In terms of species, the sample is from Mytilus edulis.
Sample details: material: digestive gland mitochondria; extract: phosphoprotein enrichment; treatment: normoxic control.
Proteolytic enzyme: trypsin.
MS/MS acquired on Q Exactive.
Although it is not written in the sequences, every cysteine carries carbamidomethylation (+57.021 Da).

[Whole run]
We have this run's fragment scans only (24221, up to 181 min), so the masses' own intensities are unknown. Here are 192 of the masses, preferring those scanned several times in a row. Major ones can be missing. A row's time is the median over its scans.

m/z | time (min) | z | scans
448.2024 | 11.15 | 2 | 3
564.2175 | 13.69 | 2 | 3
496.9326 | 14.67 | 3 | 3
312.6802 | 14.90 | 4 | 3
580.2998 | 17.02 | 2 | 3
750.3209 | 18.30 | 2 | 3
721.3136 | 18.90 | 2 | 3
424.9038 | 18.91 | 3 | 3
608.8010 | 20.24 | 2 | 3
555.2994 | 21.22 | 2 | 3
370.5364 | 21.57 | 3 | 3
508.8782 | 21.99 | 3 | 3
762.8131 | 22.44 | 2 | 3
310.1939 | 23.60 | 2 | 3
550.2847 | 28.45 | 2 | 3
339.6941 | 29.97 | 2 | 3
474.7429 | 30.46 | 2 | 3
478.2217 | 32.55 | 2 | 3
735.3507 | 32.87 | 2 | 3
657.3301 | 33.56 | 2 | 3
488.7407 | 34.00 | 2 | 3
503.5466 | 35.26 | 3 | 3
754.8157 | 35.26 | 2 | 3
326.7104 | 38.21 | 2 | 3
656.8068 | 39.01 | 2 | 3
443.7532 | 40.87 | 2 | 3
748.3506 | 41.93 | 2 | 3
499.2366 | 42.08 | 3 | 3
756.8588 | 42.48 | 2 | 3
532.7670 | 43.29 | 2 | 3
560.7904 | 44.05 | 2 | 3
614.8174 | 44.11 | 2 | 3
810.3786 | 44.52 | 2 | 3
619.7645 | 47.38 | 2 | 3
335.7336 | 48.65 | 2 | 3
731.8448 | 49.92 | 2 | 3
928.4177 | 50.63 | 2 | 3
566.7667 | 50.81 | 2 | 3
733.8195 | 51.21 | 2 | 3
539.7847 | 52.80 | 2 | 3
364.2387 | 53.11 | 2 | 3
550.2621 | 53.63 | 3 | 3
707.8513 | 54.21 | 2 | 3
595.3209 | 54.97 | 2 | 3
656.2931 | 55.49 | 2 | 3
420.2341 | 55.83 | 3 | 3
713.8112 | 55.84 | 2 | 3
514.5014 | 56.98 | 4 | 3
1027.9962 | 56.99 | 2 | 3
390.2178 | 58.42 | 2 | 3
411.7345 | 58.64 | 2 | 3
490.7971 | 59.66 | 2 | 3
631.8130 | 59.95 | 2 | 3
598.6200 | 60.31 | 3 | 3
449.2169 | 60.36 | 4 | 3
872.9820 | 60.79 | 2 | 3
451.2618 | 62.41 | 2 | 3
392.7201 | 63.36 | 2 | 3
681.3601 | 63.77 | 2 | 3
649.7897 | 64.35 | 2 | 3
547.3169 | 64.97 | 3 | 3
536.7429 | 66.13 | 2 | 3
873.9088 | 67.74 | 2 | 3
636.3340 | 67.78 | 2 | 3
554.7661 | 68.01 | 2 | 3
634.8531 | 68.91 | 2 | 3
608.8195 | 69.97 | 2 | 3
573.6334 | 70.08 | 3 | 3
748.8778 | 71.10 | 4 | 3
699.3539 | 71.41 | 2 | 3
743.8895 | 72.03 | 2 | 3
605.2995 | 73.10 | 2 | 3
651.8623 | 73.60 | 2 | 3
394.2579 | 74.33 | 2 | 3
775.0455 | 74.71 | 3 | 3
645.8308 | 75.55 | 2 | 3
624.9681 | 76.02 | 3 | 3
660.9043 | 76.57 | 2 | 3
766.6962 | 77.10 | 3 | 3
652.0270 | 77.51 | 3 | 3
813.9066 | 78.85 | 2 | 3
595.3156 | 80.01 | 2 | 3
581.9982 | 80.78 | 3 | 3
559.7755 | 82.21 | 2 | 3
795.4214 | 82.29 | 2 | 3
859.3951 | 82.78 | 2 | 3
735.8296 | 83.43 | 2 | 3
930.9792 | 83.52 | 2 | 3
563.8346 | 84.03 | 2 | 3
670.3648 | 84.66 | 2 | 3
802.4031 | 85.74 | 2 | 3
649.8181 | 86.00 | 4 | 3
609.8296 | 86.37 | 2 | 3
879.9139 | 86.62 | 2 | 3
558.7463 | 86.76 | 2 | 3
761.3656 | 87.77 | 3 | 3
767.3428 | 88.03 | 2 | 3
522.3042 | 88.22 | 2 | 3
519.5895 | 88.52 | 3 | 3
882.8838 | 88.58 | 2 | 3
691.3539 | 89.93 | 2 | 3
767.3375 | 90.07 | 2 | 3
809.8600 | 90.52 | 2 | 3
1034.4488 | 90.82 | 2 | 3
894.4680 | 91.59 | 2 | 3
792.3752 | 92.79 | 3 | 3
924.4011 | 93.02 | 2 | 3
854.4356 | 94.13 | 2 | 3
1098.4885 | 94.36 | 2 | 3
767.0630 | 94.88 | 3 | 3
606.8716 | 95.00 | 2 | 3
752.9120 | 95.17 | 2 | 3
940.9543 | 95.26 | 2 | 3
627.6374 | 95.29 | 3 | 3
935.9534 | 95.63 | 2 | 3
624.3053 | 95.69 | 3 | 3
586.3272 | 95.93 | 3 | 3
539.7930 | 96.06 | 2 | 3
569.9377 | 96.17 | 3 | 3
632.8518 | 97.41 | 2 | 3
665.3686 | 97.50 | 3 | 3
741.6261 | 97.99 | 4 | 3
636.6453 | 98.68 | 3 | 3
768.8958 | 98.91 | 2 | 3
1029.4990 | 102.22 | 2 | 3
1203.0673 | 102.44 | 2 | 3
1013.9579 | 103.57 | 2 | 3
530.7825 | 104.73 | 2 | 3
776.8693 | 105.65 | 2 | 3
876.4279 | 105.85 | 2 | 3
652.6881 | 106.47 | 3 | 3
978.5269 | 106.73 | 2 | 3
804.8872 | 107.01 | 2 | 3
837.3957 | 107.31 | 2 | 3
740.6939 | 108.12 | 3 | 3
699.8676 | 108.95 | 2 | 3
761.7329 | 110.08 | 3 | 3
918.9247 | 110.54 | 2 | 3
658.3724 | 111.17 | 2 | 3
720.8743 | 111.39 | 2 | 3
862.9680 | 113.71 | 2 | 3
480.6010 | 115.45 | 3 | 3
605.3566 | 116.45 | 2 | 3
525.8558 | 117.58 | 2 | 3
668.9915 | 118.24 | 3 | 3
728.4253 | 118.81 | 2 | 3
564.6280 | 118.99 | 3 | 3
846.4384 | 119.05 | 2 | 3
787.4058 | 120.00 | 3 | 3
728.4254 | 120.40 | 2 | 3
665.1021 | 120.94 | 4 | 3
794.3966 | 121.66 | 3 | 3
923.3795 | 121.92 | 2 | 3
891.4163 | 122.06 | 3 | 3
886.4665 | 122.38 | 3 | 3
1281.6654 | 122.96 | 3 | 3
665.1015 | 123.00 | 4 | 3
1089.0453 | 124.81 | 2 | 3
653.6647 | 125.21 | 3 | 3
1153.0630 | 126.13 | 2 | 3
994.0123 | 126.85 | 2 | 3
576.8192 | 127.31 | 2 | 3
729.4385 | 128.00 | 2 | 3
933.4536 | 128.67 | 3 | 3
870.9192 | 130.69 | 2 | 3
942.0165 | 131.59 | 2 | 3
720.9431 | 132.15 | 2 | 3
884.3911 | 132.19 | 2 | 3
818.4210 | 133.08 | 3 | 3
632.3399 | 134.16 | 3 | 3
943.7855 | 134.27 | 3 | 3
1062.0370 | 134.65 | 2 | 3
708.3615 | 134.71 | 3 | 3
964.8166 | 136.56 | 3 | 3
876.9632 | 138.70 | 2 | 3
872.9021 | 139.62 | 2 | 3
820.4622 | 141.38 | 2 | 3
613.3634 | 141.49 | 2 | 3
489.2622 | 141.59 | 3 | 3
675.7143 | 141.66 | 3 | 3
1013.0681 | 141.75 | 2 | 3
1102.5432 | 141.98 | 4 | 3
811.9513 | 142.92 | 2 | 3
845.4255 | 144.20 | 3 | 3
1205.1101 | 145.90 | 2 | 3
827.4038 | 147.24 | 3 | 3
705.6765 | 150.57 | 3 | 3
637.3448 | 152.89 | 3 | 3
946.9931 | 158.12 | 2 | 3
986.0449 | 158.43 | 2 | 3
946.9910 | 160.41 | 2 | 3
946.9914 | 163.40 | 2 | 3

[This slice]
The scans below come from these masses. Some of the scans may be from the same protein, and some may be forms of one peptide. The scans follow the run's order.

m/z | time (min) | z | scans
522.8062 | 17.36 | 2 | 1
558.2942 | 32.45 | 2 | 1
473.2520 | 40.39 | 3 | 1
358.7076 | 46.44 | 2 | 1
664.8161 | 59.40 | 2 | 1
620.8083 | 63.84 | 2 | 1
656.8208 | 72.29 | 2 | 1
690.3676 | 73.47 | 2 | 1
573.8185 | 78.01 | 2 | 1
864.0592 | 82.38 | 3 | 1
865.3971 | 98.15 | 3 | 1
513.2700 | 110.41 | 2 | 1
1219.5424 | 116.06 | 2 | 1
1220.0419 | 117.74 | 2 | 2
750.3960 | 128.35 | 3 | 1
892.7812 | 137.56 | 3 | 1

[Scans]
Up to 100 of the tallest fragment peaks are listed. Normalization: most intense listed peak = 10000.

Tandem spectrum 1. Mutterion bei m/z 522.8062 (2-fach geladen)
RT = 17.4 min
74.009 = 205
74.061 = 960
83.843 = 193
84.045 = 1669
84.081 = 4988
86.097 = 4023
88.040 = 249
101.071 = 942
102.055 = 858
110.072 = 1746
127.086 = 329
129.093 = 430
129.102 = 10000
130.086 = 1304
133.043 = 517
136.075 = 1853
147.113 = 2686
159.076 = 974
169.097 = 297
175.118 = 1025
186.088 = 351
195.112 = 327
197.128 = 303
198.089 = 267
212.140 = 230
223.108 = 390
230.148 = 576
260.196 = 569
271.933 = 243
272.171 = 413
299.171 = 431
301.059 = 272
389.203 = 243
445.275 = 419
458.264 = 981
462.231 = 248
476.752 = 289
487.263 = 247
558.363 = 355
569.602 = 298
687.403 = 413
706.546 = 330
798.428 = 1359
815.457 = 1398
Peptide call: TKQELGQLK 99%
From: Phosphoinositide phospholipase C (MEDL_50967, A0A8S3U4V6)
Matched peaks: 147.113 [y1]; 260.196 [y2]; 445.275 [y4]; 558.363 [y5]; 687.403 [y6]; 815.457 [y7]; 230.148 [b2]; 129.102 [y1-H2O]; 130.086 [y1-NH3]; 798.428 [y7-NH3]; 212.140 [b2-H2O]; 74.061 [a1]; 299.171 [int LGQ]; 84.045 [imm E-H2O]; 84.081 [imm K-NH3]; 86.097 [imm L/I]; 101.071 [imm Q]; 102.055 [imm E]

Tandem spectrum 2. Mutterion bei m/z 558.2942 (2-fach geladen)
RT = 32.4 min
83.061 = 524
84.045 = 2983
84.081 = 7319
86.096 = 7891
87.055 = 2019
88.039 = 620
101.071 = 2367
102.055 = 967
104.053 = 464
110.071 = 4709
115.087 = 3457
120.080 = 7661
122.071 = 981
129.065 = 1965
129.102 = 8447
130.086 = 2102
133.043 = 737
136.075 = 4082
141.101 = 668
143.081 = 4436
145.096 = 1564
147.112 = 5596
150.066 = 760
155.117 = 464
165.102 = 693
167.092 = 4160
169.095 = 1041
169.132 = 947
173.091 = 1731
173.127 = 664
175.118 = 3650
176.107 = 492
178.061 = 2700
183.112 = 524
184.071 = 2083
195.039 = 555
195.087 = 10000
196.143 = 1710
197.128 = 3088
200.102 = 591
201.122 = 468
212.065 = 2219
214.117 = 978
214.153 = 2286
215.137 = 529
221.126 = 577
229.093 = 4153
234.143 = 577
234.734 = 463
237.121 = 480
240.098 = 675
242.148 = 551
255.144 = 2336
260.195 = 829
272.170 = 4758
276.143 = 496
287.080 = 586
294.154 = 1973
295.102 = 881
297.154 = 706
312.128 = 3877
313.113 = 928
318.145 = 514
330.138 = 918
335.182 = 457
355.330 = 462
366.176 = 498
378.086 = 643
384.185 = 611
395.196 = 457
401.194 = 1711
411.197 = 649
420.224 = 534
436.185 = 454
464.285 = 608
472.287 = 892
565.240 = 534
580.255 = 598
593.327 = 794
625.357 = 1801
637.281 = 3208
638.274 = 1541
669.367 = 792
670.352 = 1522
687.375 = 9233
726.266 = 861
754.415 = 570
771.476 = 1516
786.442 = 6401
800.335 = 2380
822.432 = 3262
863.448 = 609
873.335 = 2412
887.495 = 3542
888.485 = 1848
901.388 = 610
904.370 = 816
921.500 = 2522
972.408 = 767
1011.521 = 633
Peptide call: NNTVQSSIPR 99%
From: non-specific serine/threonine protein kinase (MEDL_43254, A0A8S3TAA1)
Matched peaks: 175.118 [y1]; 272.170 [y2]; 472.287 [y4]; 687.375 [y6]; 786.442 [y7]; 887.495 [y8]; 229.093 [b2]; 330.138 [b3]; 255.144 [y2-NH3]; 669.367 [y6-H2O]; 670.352 [y6-NH3]; 335.182 [y6-H2O++]; 212.065 [b2-NH3]; 312.128 [b3-H2O]; 313.113 [b3-NH3]; 411.197 [b4-H2O]; 87.055 [a1]; 84.045 [imm Q-NH3]; 86.096 [imm L/I]; 101.071 [imm Q]

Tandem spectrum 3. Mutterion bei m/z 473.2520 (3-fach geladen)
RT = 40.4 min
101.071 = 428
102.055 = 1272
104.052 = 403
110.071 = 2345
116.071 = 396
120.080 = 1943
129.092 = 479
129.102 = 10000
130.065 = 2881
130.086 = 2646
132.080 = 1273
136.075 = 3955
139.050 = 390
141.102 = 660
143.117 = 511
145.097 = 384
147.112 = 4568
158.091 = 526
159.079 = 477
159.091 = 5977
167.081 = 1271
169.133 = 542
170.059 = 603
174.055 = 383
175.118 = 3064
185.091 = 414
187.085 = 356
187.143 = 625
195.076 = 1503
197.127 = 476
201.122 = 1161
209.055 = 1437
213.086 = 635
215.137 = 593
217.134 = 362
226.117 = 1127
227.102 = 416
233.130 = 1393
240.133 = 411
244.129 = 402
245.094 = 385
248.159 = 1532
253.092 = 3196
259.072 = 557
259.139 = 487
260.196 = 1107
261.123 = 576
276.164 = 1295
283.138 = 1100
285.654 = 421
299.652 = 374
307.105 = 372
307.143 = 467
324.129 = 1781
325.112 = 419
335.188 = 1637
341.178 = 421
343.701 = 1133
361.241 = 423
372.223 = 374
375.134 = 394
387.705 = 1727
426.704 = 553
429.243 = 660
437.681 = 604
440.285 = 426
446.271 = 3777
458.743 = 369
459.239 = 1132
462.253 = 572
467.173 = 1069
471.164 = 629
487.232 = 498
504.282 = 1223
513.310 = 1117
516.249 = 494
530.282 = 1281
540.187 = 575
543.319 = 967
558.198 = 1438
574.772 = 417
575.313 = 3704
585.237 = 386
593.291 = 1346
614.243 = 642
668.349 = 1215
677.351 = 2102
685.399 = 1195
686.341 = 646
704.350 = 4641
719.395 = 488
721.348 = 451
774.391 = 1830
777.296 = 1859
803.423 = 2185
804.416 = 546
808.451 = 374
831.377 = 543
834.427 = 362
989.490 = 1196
Peptide call: KGDKWVEEGITR 95%
From: Uncharacterized protein (MEDL_68488, A0A8S3VIT4)
Matched peaks: 175.118 [y1]; 276.164 [y2]; 446.271 [y4]; 575.313 [y5]; 704.350 [y6]; 803.423 [y7]; 989.490 [y8]; 429.243 [b4]; 158.091 [y1-NH3]; 259.139 [y2-NH3]; 372.223 [y3-NH3]; 686.341 [y6-H2O]; 283.138 [b3-H2O]; 299.652 [b5-NH3++]; 102.055 [imm E]; 159.091 [imm W]

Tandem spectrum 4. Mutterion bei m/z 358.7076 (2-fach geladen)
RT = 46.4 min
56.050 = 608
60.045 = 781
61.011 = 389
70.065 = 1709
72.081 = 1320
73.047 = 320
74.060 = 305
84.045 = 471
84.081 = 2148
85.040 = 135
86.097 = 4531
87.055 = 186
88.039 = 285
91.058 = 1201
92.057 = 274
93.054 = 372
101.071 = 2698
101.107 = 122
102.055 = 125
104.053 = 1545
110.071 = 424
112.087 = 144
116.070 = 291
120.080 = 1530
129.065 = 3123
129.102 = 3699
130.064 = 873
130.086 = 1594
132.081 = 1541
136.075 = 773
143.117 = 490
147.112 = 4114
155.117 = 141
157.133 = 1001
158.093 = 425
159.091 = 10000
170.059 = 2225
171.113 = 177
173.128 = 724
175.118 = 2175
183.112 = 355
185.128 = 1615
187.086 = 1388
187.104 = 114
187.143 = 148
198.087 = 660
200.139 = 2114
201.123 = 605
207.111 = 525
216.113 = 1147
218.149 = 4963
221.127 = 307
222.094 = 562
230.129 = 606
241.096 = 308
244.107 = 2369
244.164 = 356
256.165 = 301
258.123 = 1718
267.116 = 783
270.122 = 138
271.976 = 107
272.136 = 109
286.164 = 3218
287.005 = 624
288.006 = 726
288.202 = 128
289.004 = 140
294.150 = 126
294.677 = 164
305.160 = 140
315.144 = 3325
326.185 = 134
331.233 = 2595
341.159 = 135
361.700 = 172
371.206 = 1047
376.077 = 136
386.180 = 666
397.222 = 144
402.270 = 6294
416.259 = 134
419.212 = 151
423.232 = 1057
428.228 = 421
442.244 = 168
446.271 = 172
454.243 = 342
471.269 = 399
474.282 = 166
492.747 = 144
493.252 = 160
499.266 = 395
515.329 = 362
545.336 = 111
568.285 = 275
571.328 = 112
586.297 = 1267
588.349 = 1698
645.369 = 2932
Peptide call: AGWALAK 99%
From: a variant or close relative of ATP8 (F8R4Z3)
Matched peaks: 147.112 [y1]; 218.149 [y2]; 331.233 [y3]; 402.270 [y4]; 588.349 [y5]; 294.677 [y5++]; 645.369 [y6]; 129.065 [b2]; 315.144 [b3]; 386.180 [b4]; 499.266 [b5]; 129.102 [y1-H2O]; 130.086 [y1-NH3]; 200.139 [y2-H2O]; 201.123 [y2-NH3]; 286.164 [y5-NH3++]; 101.071 [a2]; 471.269 [a5]; 157.133 [int AL-CO]; 185.128 [int AL]; 216.113 [int GW-CO]; 230.129 [int WA-CO]; 244.107 [int GW]; 256.165 [int ALA]; 258.123 [int WA]; 371.206 [int WAL]; 428.228 [int GWAL]; 442.244 [int WALA]; 84.081 [imm K-NH3]; 86.097 [imm L/I]; 101.107 [imm K]; 159.091 [imm W]

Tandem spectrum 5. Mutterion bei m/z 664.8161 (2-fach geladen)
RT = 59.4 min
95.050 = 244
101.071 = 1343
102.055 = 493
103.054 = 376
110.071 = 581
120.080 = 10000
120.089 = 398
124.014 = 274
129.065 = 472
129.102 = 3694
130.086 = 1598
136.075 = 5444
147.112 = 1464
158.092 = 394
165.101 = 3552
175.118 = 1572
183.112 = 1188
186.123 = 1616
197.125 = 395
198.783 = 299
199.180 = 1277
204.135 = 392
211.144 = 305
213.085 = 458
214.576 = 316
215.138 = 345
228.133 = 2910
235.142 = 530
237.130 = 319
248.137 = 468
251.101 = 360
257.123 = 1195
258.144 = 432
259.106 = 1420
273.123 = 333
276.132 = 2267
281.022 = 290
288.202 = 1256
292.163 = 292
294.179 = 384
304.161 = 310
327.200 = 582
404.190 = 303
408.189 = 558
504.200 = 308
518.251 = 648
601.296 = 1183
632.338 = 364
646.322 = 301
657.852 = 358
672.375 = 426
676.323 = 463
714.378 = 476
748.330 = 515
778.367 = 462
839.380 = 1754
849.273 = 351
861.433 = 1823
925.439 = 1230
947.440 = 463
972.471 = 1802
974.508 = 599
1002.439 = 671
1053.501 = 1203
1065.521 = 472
Peptide call: FQQFLM[Oxidation]NEQK 99%
From: Phosphoinositide phospholipase C (MEDL_50967, A0A8S3U4V6)
Matched peaks: 147.112 [y1]; 518.251 [y4]; 778.367 [y6]; 1053.501 [y8]; 276.132 [b2]; 404.190 [b3]; 925.439 [b7]; 129.102 [y1-H2O]; 130.086 [y1-NH3]; 258.144 [y2-NH3]; 714.378 [y6-CH4SO]; 259.106 [b2-NH3]; 646.322 [b5-H2O]; 248.137 [a2]; 101.071 [imm Q]; 102.055 [imm E]; 120.080 [imm F]

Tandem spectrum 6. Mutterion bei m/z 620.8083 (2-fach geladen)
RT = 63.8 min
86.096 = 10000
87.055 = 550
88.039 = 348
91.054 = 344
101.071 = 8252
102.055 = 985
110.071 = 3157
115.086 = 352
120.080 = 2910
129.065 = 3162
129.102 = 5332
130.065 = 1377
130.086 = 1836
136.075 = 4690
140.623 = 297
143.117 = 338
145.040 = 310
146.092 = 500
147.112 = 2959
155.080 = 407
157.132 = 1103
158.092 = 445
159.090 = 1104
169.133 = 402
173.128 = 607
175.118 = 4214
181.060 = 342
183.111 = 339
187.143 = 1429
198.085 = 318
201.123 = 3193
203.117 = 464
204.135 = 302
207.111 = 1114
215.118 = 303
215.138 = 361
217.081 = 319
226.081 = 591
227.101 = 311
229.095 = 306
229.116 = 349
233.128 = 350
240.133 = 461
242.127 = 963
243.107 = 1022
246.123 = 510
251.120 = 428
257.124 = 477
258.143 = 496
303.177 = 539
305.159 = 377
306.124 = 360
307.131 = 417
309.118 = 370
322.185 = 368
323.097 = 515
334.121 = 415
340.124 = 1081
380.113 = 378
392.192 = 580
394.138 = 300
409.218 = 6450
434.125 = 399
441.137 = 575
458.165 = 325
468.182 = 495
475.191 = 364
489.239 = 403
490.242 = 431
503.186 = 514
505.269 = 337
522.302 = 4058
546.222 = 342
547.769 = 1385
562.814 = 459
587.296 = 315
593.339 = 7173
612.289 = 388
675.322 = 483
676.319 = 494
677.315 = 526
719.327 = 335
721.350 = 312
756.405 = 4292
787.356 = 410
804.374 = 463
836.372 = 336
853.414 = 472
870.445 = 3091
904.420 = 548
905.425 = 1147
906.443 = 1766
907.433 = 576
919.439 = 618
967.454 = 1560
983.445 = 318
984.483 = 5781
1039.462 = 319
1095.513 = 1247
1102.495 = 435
Peptide call: GAQNNYAISFR 99%
From: Phosphoinositide phospholipase C (MEDL_50967, A0A8S3U4V6)
Matched peaks: 175.118 [y1]; 322.185 [y2]; 409.218 [y3]; 522.302 [y4]; 593.339 [y5]; 756.405 [y6]; 870.445 [y7]; 984.483 [y8]; 129.065 [b2]; 257.124 [b3]; 158.092 [y1-NH3]; 305.159 [y2-NH3]; 392.192 [y3-NH3]; 853.414 [y7-NH3]; 967.454 [y8-NH3]; 1095.513 [y9-NH3]; 547.769 [y9-H2O++]; 468.182 [b5-NH3]; 101.071 [a2]; 612.289 [precursor-NH3++]; 173.128 [int IS-CO]; 183.111 [int IS-H2O]; 201.123 [int IS]; 229.095 [int NN]; 243.107 [int QN]; 86.096 [imm L/I]; 87.055 [imm N]; 120.080 [imm F]; 136.075 [imm Y]

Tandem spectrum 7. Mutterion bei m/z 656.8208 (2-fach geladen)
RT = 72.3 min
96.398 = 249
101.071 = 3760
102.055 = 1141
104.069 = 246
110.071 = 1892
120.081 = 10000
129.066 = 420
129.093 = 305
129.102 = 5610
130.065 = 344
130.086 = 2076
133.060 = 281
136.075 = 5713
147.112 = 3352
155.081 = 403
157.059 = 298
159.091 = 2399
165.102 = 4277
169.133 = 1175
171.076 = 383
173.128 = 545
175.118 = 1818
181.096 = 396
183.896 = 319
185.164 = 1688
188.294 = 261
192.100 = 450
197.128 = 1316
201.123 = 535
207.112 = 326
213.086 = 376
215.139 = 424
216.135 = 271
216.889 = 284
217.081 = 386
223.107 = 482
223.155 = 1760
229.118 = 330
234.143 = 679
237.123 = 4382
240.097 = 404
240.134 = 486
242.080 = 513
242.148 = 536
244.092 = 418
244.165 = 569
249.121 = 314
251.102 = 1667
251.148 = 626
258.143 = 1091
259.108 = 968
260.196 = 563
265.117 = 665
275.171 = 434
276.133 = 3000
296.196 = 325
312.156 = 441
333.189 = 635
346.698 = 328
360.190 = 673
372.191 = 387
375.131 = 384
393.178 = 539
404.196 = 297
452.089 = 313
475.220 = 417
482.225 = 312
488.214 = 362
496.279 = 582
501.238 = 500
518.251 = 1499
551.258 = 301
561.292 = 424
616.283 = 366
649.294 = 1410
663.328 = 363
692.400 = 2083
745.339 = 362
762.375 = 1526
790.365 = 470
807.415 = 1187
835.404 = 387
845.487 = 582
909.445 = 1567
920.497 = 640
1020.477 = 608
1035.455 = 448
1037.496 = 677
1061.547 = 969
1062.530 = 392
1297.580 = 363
Against scan 5, the neutral mass is about 15.99 Da lighter. Shared peaks include scan 5's b2, b3, y1 and y4. Moved by the same mass: that scan's b7 to 909.445, y6 to 762.375, y8 to 1037.496.
Peptide call: FQQFLMNEQK 99%
From: Phosphoinositide phospholipase C (MEDL_50967, A0A8S3U4V6)
Matched peaks: 147.112 [y1]; 275.171 [y2]; 518.251 [y4]; 649.294 [y5]; 762.375 [y6]; 1037.496 [y8]; 276.133 [b2]; 404.196 [b3]; 551.258 [b4]; 909.445 [b7]; 129.102 [y1-H2O]; 130.086 [y1-NH3]; 258.143 [y2-NH3]; 501.238 [y4-NH3]; 259.108 [b2-NH3]; 1020.477 [b8-H2O]; 375.131 [int MNE]; 488.214 [int LMNE]; 101.071 [imm Q]; 102.055 [imm E]; 120.081 [imm F]

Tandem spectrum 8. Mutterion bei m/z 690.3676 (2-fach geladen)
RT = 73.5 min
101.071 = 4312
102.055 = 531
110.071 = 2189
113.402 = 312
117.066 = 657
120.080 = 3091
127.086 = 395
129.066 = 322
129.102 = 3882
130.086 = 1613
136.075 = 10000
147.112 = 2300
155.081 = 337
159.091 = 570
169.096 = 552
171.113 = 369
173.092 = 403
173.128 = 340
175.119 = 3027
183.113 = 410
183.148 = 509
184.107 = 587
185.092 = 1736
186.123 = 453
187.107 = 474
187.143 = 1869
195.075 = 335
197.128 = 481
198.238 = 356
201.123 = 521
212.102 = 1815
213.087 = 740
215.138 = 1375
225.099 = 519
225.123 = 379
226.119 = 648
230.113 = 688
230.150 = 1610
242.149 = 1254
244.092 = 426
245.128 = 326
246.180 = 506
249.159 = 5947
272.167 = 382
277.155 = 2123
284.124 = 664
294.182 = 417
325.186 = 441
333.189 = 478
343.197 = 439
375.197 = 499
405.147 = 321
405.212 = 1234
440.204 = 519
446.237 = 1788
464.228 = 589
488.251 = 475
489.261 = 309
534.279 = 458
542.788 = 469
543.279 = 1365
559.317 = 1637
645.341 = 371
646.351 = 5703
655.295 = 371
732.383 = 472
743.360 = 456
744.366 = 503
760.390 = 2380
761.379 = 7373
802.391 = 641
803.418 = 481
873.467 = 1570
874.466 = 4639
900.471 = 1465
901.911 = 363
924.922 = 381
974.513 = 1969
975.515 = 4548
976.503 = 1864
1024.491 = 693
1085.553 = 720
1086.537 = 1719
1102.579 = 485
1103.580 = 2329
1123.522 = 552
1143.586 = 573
Peptide call: unknown
Several fragments fit a peptide of similar m/z: YLQTLNSIAAER, charge 2, m/z 689.87; its peaks: 175.119 [y1]; 277.155 [b2]; 375.197 [y3]; 405.212 [b3]; 446.237 [y4]; 559.317 [y5]; 646.351 [y6]; 760.390 [y7]; 1102.579 [y10]

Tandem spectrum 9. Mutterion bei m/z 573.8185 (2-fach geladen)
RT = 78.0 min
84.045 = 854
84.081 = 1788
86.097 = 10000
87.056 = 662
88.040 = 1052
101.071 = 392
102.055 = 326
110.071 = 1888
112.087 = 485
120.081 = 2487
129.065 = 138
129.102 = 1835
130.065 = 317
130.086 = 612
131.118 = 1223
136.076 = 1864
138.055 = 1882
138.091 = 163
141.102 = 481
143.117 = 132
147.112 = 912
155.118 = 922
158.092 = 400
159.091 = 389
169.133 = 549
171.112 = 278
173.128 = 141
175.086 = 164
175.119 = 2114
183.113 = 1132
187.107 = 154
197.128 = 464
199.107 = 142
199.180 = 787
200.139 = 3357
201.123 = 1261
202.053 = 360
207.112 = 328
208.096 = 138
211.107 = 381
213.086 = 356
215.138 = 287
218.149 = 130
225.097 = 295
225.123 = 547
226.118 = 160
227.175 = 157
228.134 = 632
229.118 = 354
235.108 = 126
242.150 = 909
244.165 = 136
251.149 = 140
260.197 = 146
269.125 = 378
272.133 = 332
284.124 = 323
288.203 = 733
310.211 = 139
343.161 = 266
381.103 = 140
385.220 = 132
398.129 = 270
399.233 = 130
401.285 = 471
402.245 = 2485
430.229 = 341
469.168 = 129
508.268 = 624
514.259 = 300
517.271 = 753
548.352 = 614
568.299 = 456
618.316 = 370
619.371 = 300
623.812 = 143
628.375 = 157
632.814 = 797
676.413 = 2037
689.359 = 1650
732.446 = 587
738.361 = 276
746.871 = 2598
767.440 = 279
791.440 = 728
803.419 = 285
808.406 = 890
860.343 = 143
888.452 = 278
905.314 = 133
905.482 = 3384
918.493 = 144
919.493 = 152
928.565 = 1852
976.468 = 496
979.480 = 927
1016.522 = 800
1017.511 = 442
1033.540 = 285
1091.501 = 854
Peptide call: IQNDGAFLLR 99%
From: Phosphoinositide phospholipase C (MEDL_50967, A0A8S3U4V6)
Matched peaks: 175.119 [y1]; 288.203 [y2]; 401.285 [y3]; 548.352 [y4]; 676.413 [y6]; 791.440 [y7]; 905.482 [y8]; 1033.540 [y9]; 517.271 [y9++]; 242.150 [b2]; 158.092 [y1-NH3]; 888.452 [y8-NH3]; 1016.522 [y9-NH3]; 508.268 [y9-H2O++]; 225.123 [b2-NH3]; 84.045 [imm Q-NH3]; 86.097 [imm L/I]; 87.056 [imm N]; 88.040 [imm D]; 101.071 [imm Q]; 112.087 [imm R-NH3]; 120.081 [imm F]

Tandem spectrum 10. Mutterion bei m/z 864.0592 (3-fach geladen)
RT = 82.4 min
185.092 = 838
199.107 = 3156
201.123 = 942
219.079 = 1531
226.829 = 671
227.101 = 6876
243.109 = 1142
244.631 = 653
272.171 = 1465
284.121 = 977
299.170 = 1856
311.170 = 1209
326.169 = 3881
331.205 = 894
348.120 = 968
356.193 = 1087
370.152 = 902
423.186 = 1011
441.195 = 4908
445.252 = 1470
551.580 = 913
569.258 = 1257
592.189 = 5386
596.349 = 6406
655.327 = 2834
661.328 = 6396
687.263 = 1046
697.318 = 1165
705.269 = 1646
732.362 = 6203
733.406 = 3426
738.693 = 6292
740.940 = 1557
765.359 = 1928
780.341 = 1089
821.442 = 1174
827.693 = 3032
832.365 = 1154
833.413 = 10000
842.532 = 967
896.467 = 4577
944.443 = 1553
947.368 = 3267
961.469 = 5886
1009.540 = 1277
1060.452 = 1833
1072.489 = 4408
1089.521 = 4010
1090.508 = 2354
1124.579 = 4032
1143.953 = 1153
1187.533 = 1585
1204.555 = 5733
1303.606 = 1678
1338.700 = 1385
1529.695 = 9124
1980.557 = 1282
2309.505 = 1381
Peptide call: M[Oxidation]AEEDIQNLPEVDQQTASENGVR as its M+1 isotope 99%
From: Translocating chain-associated membrane protein (MEDL_31102, A0A8S3SD12)
Matched peaks: 331.205 [y3]; 445.252 [y4]; 661.328 [y6]; 732.362 [y7]; 833.413 [y8]; 961.469 [y9]; 1089.521 [y10]; 1204.555 [y11]; 1303.606 [y12]; 1529.695 [y14]; 765.359 [y14++]; 219.079 [b2]; 348.120 [b3]; 592.189 [b5]; 705.269 [b6]; 947.368 [b8]; 1060.452 [b9]; 944.443 [y9-NH3]; 1072.489 [y10-NH3]; 1187.533 [y11-NH3]; 284.121 [b3-CH4SO]; 687.263 [b6-H2O]; 199.107 [int PE-CO]; 227.101 [int PE]; 243.109 [int QN]; 326.169 [int PEV]; 356.193 [int IQN]; 441.195 [int PEVD]

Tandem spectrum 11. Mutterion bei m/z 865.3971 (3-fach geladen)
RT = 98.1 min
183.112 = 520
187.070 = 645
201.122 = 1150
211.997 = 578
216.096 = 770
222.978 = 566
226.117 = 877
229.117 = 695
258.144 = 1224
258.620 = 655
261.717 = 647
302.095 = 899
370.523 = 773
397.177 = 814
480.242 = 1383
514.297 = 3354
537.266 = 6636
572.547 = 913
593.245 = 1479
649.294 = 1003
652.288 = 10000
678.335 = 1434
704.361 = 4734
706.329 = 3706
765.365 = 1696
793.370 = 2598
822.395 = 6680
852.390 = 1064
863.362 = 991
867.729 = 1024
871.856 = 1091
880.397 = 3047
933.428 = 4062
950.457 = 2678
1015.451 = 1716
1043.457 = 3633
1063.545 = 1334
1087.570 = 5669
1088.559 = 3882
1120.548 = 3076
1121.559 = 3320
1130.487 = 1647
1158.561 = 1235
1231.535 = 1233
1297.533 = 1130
Peptide call: RECFLSSYSTNEGLQGLDGGFEK 99%
From: ATP8 (F8R4Z3)
Matched peaks: 480.242 [y4]; 537.266 [y5]; 652.288 [y6]; 765.365 [y7]; 822.395 [y8]; 950.457 [y9]; 1063.545 [y10]; 1120.548 [y11]; 593.245 [b4]; 706.329 [b5]; 793.370 [b6]; 397.177 [b6++]; 880.397 [b7]; 1043.457 [b8]; 1130.487 [b9]; 1231.535 [b10]; 258.144 [y2-H2O]; 933.428 [y9-NH3]; 863.362 [b7-NH3]; 678.335 [a5]; 183.112 [int LS-H2O]; 187.070 [int EG]; 201.122 [int LS]; 216.096 [int TN]; 229.117 [int LD]; 1121.559 [y11 iso1]

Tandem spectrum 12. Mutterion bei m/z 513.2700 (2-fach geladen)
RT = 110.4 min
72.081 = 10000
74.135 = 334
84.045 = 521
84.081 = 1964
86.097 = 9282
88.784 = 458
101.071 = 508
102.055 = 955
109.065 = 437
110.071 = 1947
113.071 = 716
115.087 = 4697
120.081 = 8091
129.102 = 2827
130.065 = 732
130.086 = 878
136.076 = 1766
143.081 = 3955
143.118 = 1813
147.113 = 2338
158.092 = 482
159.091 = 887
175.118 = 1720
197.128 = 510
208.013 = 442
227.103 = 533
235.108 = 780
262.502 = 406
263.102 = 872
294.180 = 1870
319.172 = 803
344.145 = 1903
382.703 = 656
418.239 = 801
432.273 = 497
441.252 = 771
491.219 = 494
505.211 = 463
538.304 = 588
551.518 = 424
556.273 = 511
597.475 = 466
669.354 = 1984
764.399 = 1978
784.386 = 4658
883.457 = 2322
Peptide call: AAVDLDFFK 99%
From: ABCD3 (MEDL_44796, A0A8S3TNV2)
Matched peaks: 147.113 [y1]; 294.180 [y2]; 441.252 [y3]; 556.273 [y4]; 669.354 [y5]; 784.386 [y6]; 883.457 [y7]; 143.081 [b2]; 129.102 [y1-H2O]; 130.086 [y1-NH3]; 115.087 [a2]; 235.108 [int DF-CO]; 263.102 [int DF]; 344.145 [int DLD]; 72.081 [imm V]; 84.081 [imm K-NH3]; 86.097 [imm L/I]; 120.081 [imm F]

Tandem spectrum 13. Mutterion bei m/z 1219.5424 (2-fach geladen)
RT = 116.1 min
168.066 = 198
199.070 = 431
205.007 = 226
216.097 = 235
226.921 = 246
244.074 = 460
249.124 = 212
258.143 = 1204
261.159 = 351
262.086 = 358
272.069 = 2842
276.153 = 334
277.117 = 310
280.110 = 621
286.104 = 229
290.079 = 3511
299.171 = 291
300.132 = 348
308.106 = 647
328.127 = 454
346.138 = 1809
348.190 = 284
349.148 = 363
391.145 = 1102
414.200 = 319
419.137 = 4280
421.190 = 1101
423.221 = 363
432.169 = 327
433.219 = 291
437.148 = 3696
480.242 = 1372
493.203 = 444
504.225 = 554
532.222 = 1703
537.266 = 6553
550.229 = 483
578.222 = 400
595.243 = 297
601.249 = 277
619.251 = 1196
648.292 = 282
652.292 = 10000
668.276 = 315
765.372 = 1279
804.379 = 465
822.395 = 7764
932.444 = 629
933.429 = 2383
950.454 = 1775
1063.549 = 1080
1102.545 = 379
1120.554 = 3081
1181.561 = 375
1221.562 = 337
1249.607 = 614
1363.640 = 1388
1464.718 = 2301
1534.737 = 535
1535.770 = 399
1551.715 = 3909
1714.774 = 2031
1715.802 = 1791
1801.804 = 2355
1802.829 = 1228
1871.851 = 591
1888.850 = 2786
Compared with scan 11, this peptide measures about 156.10 Da lighter. Recurring here: scan 11's y4, y5, y6, y7, y8, y9, y10 and y11. Moved by the same mass: that scan's b4 to 437.148 (b3 here), b5 to 550.229 (b4 here).
Peptide call: ECFLSSYSTNEGLQGLDGGFEK 99%
From: ATP8 (F8R4Z3)
Matched peaks: 276.153 [y2]; 423.221 [y3]; 480.242 [y4]; 537.266 [y5]; 652.292 [y6]; 765.372 [y7]; 822.395 [y8]; 950.454 [y9]; 1063.549 [y10]; 1120.554 [y11]; 1249.607 [y12]; 1363.640 [y13]; 1551.715 [y15]; 1714.774 [y16]; 1801.804 [y17]; 1888.850 [y18]; 290.079 [b2]; 437.148 [b3]; 550.229 [b4]; 258.143 [y2-H2O]; 804.379 [y8-H2O]; 932.444 [y9-H2O]; 933.429 [y9-NH3]; 1102.545 [y11-H2O]; 272.069 [b2-H2O]; 419.137 [b3-H2O]; 532.222 [b4-H2O]; 619.251 [b5-H2O]; 262.086 [a2]; 216.097 [int TN]; 249.124 [int FE-CO]; 261.159 [int FL]; 277.117 [int FE]; 280.110 [int CF-CO]; 299.171 [int GLQ]; 308.106 [int CF]; 348.190 [int FLS]; 421.190 [int CFL]; 432.169 [int STNE]

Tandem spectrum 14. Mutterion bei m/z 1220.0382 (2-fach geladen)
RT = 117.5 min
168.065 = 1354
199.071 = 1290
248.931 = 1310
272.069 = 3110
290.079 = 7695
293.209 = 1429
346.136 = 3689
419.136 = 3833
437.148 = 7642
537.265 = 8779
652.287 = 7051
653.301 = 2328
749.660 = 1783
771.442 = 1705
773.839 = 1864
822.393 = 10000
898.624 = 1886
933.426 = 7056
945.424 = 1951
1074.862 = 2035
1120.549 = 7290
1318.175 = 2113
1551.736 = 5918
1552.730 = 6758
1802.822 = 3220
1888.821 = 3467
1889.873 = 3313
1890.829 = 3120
Relative to scan 13, the neutral mass is about 0.99 Da heavier. The peaks in common include scan 13's b2, b3, y5, y6, y8 and y11. Shifted by that mass: that scan's y15 to 1552.730, y17 to 1802.822, y18 to 1889.873.
Peptide call: ECFLSSYSTN[Deamidated]EGLQGLDGGFEK 60%; or ECFLSSYSTNEGLQGLDGGFEK as its M+1 isotope 15%
From: ATP8 (F8R4Z3), if the peptide is right
Matched peaks, assuming the first: 537.265 [y5]; 652.287 [y6]; 822.393 [y8]; 1120.549 [y11]; 1552.730 [y15]; 1802.822 [y17]; 1889.873 [y18]; 945.424 [y18++]; 290.079 [b2]; 437.148 [b3]; 933.426 [y9-NH3]; 272.069 [b2-H2O]; 419.136 [b3-H2O]

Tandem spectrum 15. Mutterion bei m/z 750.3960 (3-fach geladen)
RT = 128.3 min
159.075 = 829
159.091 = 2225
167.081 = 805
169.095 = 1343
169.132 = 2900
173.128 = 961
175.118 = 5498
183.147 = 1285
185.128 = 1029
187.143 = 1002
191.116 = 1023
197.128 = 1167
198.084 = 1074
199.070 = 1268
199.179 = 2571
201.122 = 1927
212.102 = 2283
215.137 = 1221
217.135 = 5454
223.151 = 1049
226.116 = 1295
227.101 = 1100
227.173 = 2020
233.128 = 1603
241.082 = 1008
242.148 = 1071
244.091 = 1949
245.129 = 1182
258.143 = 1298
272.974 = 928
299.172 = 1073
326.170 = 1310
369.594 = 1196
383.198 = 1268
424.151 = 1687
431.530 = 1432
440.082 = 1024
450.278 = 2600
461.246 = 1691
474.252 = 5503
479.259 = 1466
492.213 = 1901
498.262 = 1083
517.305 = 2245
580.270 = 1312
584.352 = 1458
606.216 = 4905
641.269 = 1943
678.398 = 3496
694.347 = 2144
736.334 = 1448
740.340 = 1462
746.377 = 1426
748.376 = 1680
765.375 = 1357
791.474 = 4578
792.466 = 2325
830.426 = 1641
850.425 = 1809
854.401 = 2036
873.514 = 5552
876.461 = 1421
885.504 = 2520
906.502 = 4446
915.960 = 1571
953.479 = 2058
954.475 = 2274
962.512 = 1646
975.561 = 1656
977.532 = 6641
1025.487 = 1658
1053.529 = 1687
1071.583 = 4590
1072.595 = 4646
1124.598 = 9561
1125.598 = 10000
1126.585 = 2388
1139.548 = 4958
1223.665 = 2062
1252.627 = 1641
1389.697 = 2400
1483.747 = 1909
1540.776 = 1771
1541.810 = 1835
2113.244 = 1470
Peptide call: APPNVAASGPYVFADILDFKR as its M+1 isotope 99%
From: L-threonine 3-dehydrogenase, mitochondrial (MEDL_24897, A0A8S3S1N7)
Matched peaks: 175.118 [y1]; 450.278 [y3]; 678.398 [y5]; 791.474 [y6]; 906.502 [y7]; 977.532 [y8]; 1124.598 [y9]; 1223.665 [y10]; 1540.776 [y13]; 169.095 [b2]; 479.259 [b5]; 765.375 [b9]; 1025.487 [b11]; 876.461 [y16-H2O++]; 461.246 [b5-H2O]; 242.148 [int VAA]; 1125.598 [y9 iso1]

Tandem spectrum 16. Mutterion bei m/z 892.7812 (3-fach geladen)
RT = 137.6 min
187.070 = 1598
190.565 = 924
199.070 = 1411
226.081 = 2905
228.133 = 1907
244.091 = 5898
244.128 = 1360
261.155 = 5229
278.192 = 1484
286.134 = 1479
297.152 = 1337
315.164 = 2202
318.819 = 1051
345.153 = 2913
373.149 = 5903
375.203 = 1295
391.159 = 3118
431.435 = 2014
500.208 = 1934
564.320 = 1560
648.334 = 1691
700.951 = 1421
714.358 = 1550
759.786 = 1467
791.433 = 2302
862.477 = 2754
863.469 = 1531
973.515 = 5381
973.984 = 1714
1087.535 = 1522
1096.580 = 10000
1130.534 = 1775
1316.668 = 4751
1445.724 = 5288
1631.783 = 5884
Peptide call: ENFLNINSLWEGYPHANLGFVNK 90%
From: Translocating chain-associated membrane protein (MEDL_31102, A0A8S3SD12)
Matched peaks: 261.155 [y2]; 564.320 [y5]; 791.433 [y7]; 862.477 [y8]; 1096.580 [y10]; 1316.668 [y12]; 1445.724 [y13]; 1631.783 [y14]; 244.091 [b2]; 391.159 [b3]; 244.128 [y2-NH3]; 714.358 [y13-H2O++]; 226.081 [b2-H2O]; 373.149 [b3-H2O]; 187.070 [int EG]; 228.133 [int LN]; 297.152 [int INS-H2O]; 315.164 [int INS]; 375.203 [int NFL]

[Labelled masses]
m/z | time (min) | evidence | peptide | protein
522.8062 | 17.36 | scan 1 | TKQELGQLK | Phosphoinositide phospholipase C (A0A8S3U4V6)
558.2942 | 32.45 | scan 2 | NNTVQSSIPR | non-specific serine/threonine protein kinase (A0A8S3TAA1)
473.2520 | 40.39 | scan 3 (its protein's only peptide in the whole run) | KGDKWVEEGITR | Uncharacterized protein (A0A8S3VIT4) (rests on one peptide)
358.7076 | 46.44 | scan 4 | AGWALAK | a variant or close relative of ATP8 (F8R4Z3)
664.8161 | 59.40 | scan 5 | FQQFLM[Oxidation]NEQK | Phosphoinositide phospholipase C (A0A8S3U4V6)
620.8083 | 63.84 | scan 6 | GAQNNYAISFR | Phosphoinositide phospholipase C (A0A8S3U4V6)
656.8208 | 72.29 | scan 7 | FQQFLMNEQK | Phosphoinositide phospholipase C (A0A8S3U4V6)
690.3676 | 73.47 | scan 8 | unknown | -
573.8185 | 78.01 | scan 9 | IQNDGAFLLR | Phosphoinositide phospholipase C (A0A8S3U4V6)
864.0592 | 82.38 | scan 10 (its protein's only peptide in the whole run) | M[Oxidation]AEEDIQNLPEVDQQTASENGVR as its M+1 isotope | Translocating chain-associated membrane protein (A0A8S3SD12) (rests on one peptide)
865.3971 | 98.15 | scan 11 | RECFLSSYSTNEGLQGLDGGFEK | ATP8 (F8R4Z3)
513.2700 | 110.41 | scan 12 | AAVDLDFFK | ABCD3 (A0A8S3TNV2)
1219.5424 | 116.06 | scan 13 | ECFLSSYSTNEGLQGLDGGFEK | ATP8 (F8R4Z3)
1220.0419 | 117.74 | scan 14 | ECFLSSYSTN[Deamidated]EGLQGLDGGFEK (uncertain) | ATP8 (F8R4Z3), if the peptide is right
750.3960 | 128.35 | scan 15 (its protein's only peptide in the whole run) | APPNVAASGPYVFADILDFKR as its M+1 isotope | L-threonine 3-dehydrogenase, mitochondrial (A0A8S3S1N7) (rests on one peptide)
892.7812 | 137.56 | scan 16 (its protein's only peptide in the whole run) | ENFLNINSLWEGYPHANLGFVNK | Translocating chain-associated membrane protein (A0A8S3SD12) (rests on one peptide)

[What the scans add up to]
- Scans 1, 5, 6, 7 and 9: 4 peptides of Phosphoinositide phospholipase C (MEDL_50967, A0A8S3U4V6). These scans cover residues 239-248, 579-587, 652-661 and 663-673 of its 982 residues.
- Scans 4, 11 and 13: 3 peptides of ATP8 (F8R4Z3) or of its close relatives. Scan 14 may belong here too.
- Scans 10 and 16: 2 peptides of Translocating chain-associated membrane protein (MEDL_31102, A0A8S3SD12). These scans cover residues 144-166 and 345-367 of its 376 residues.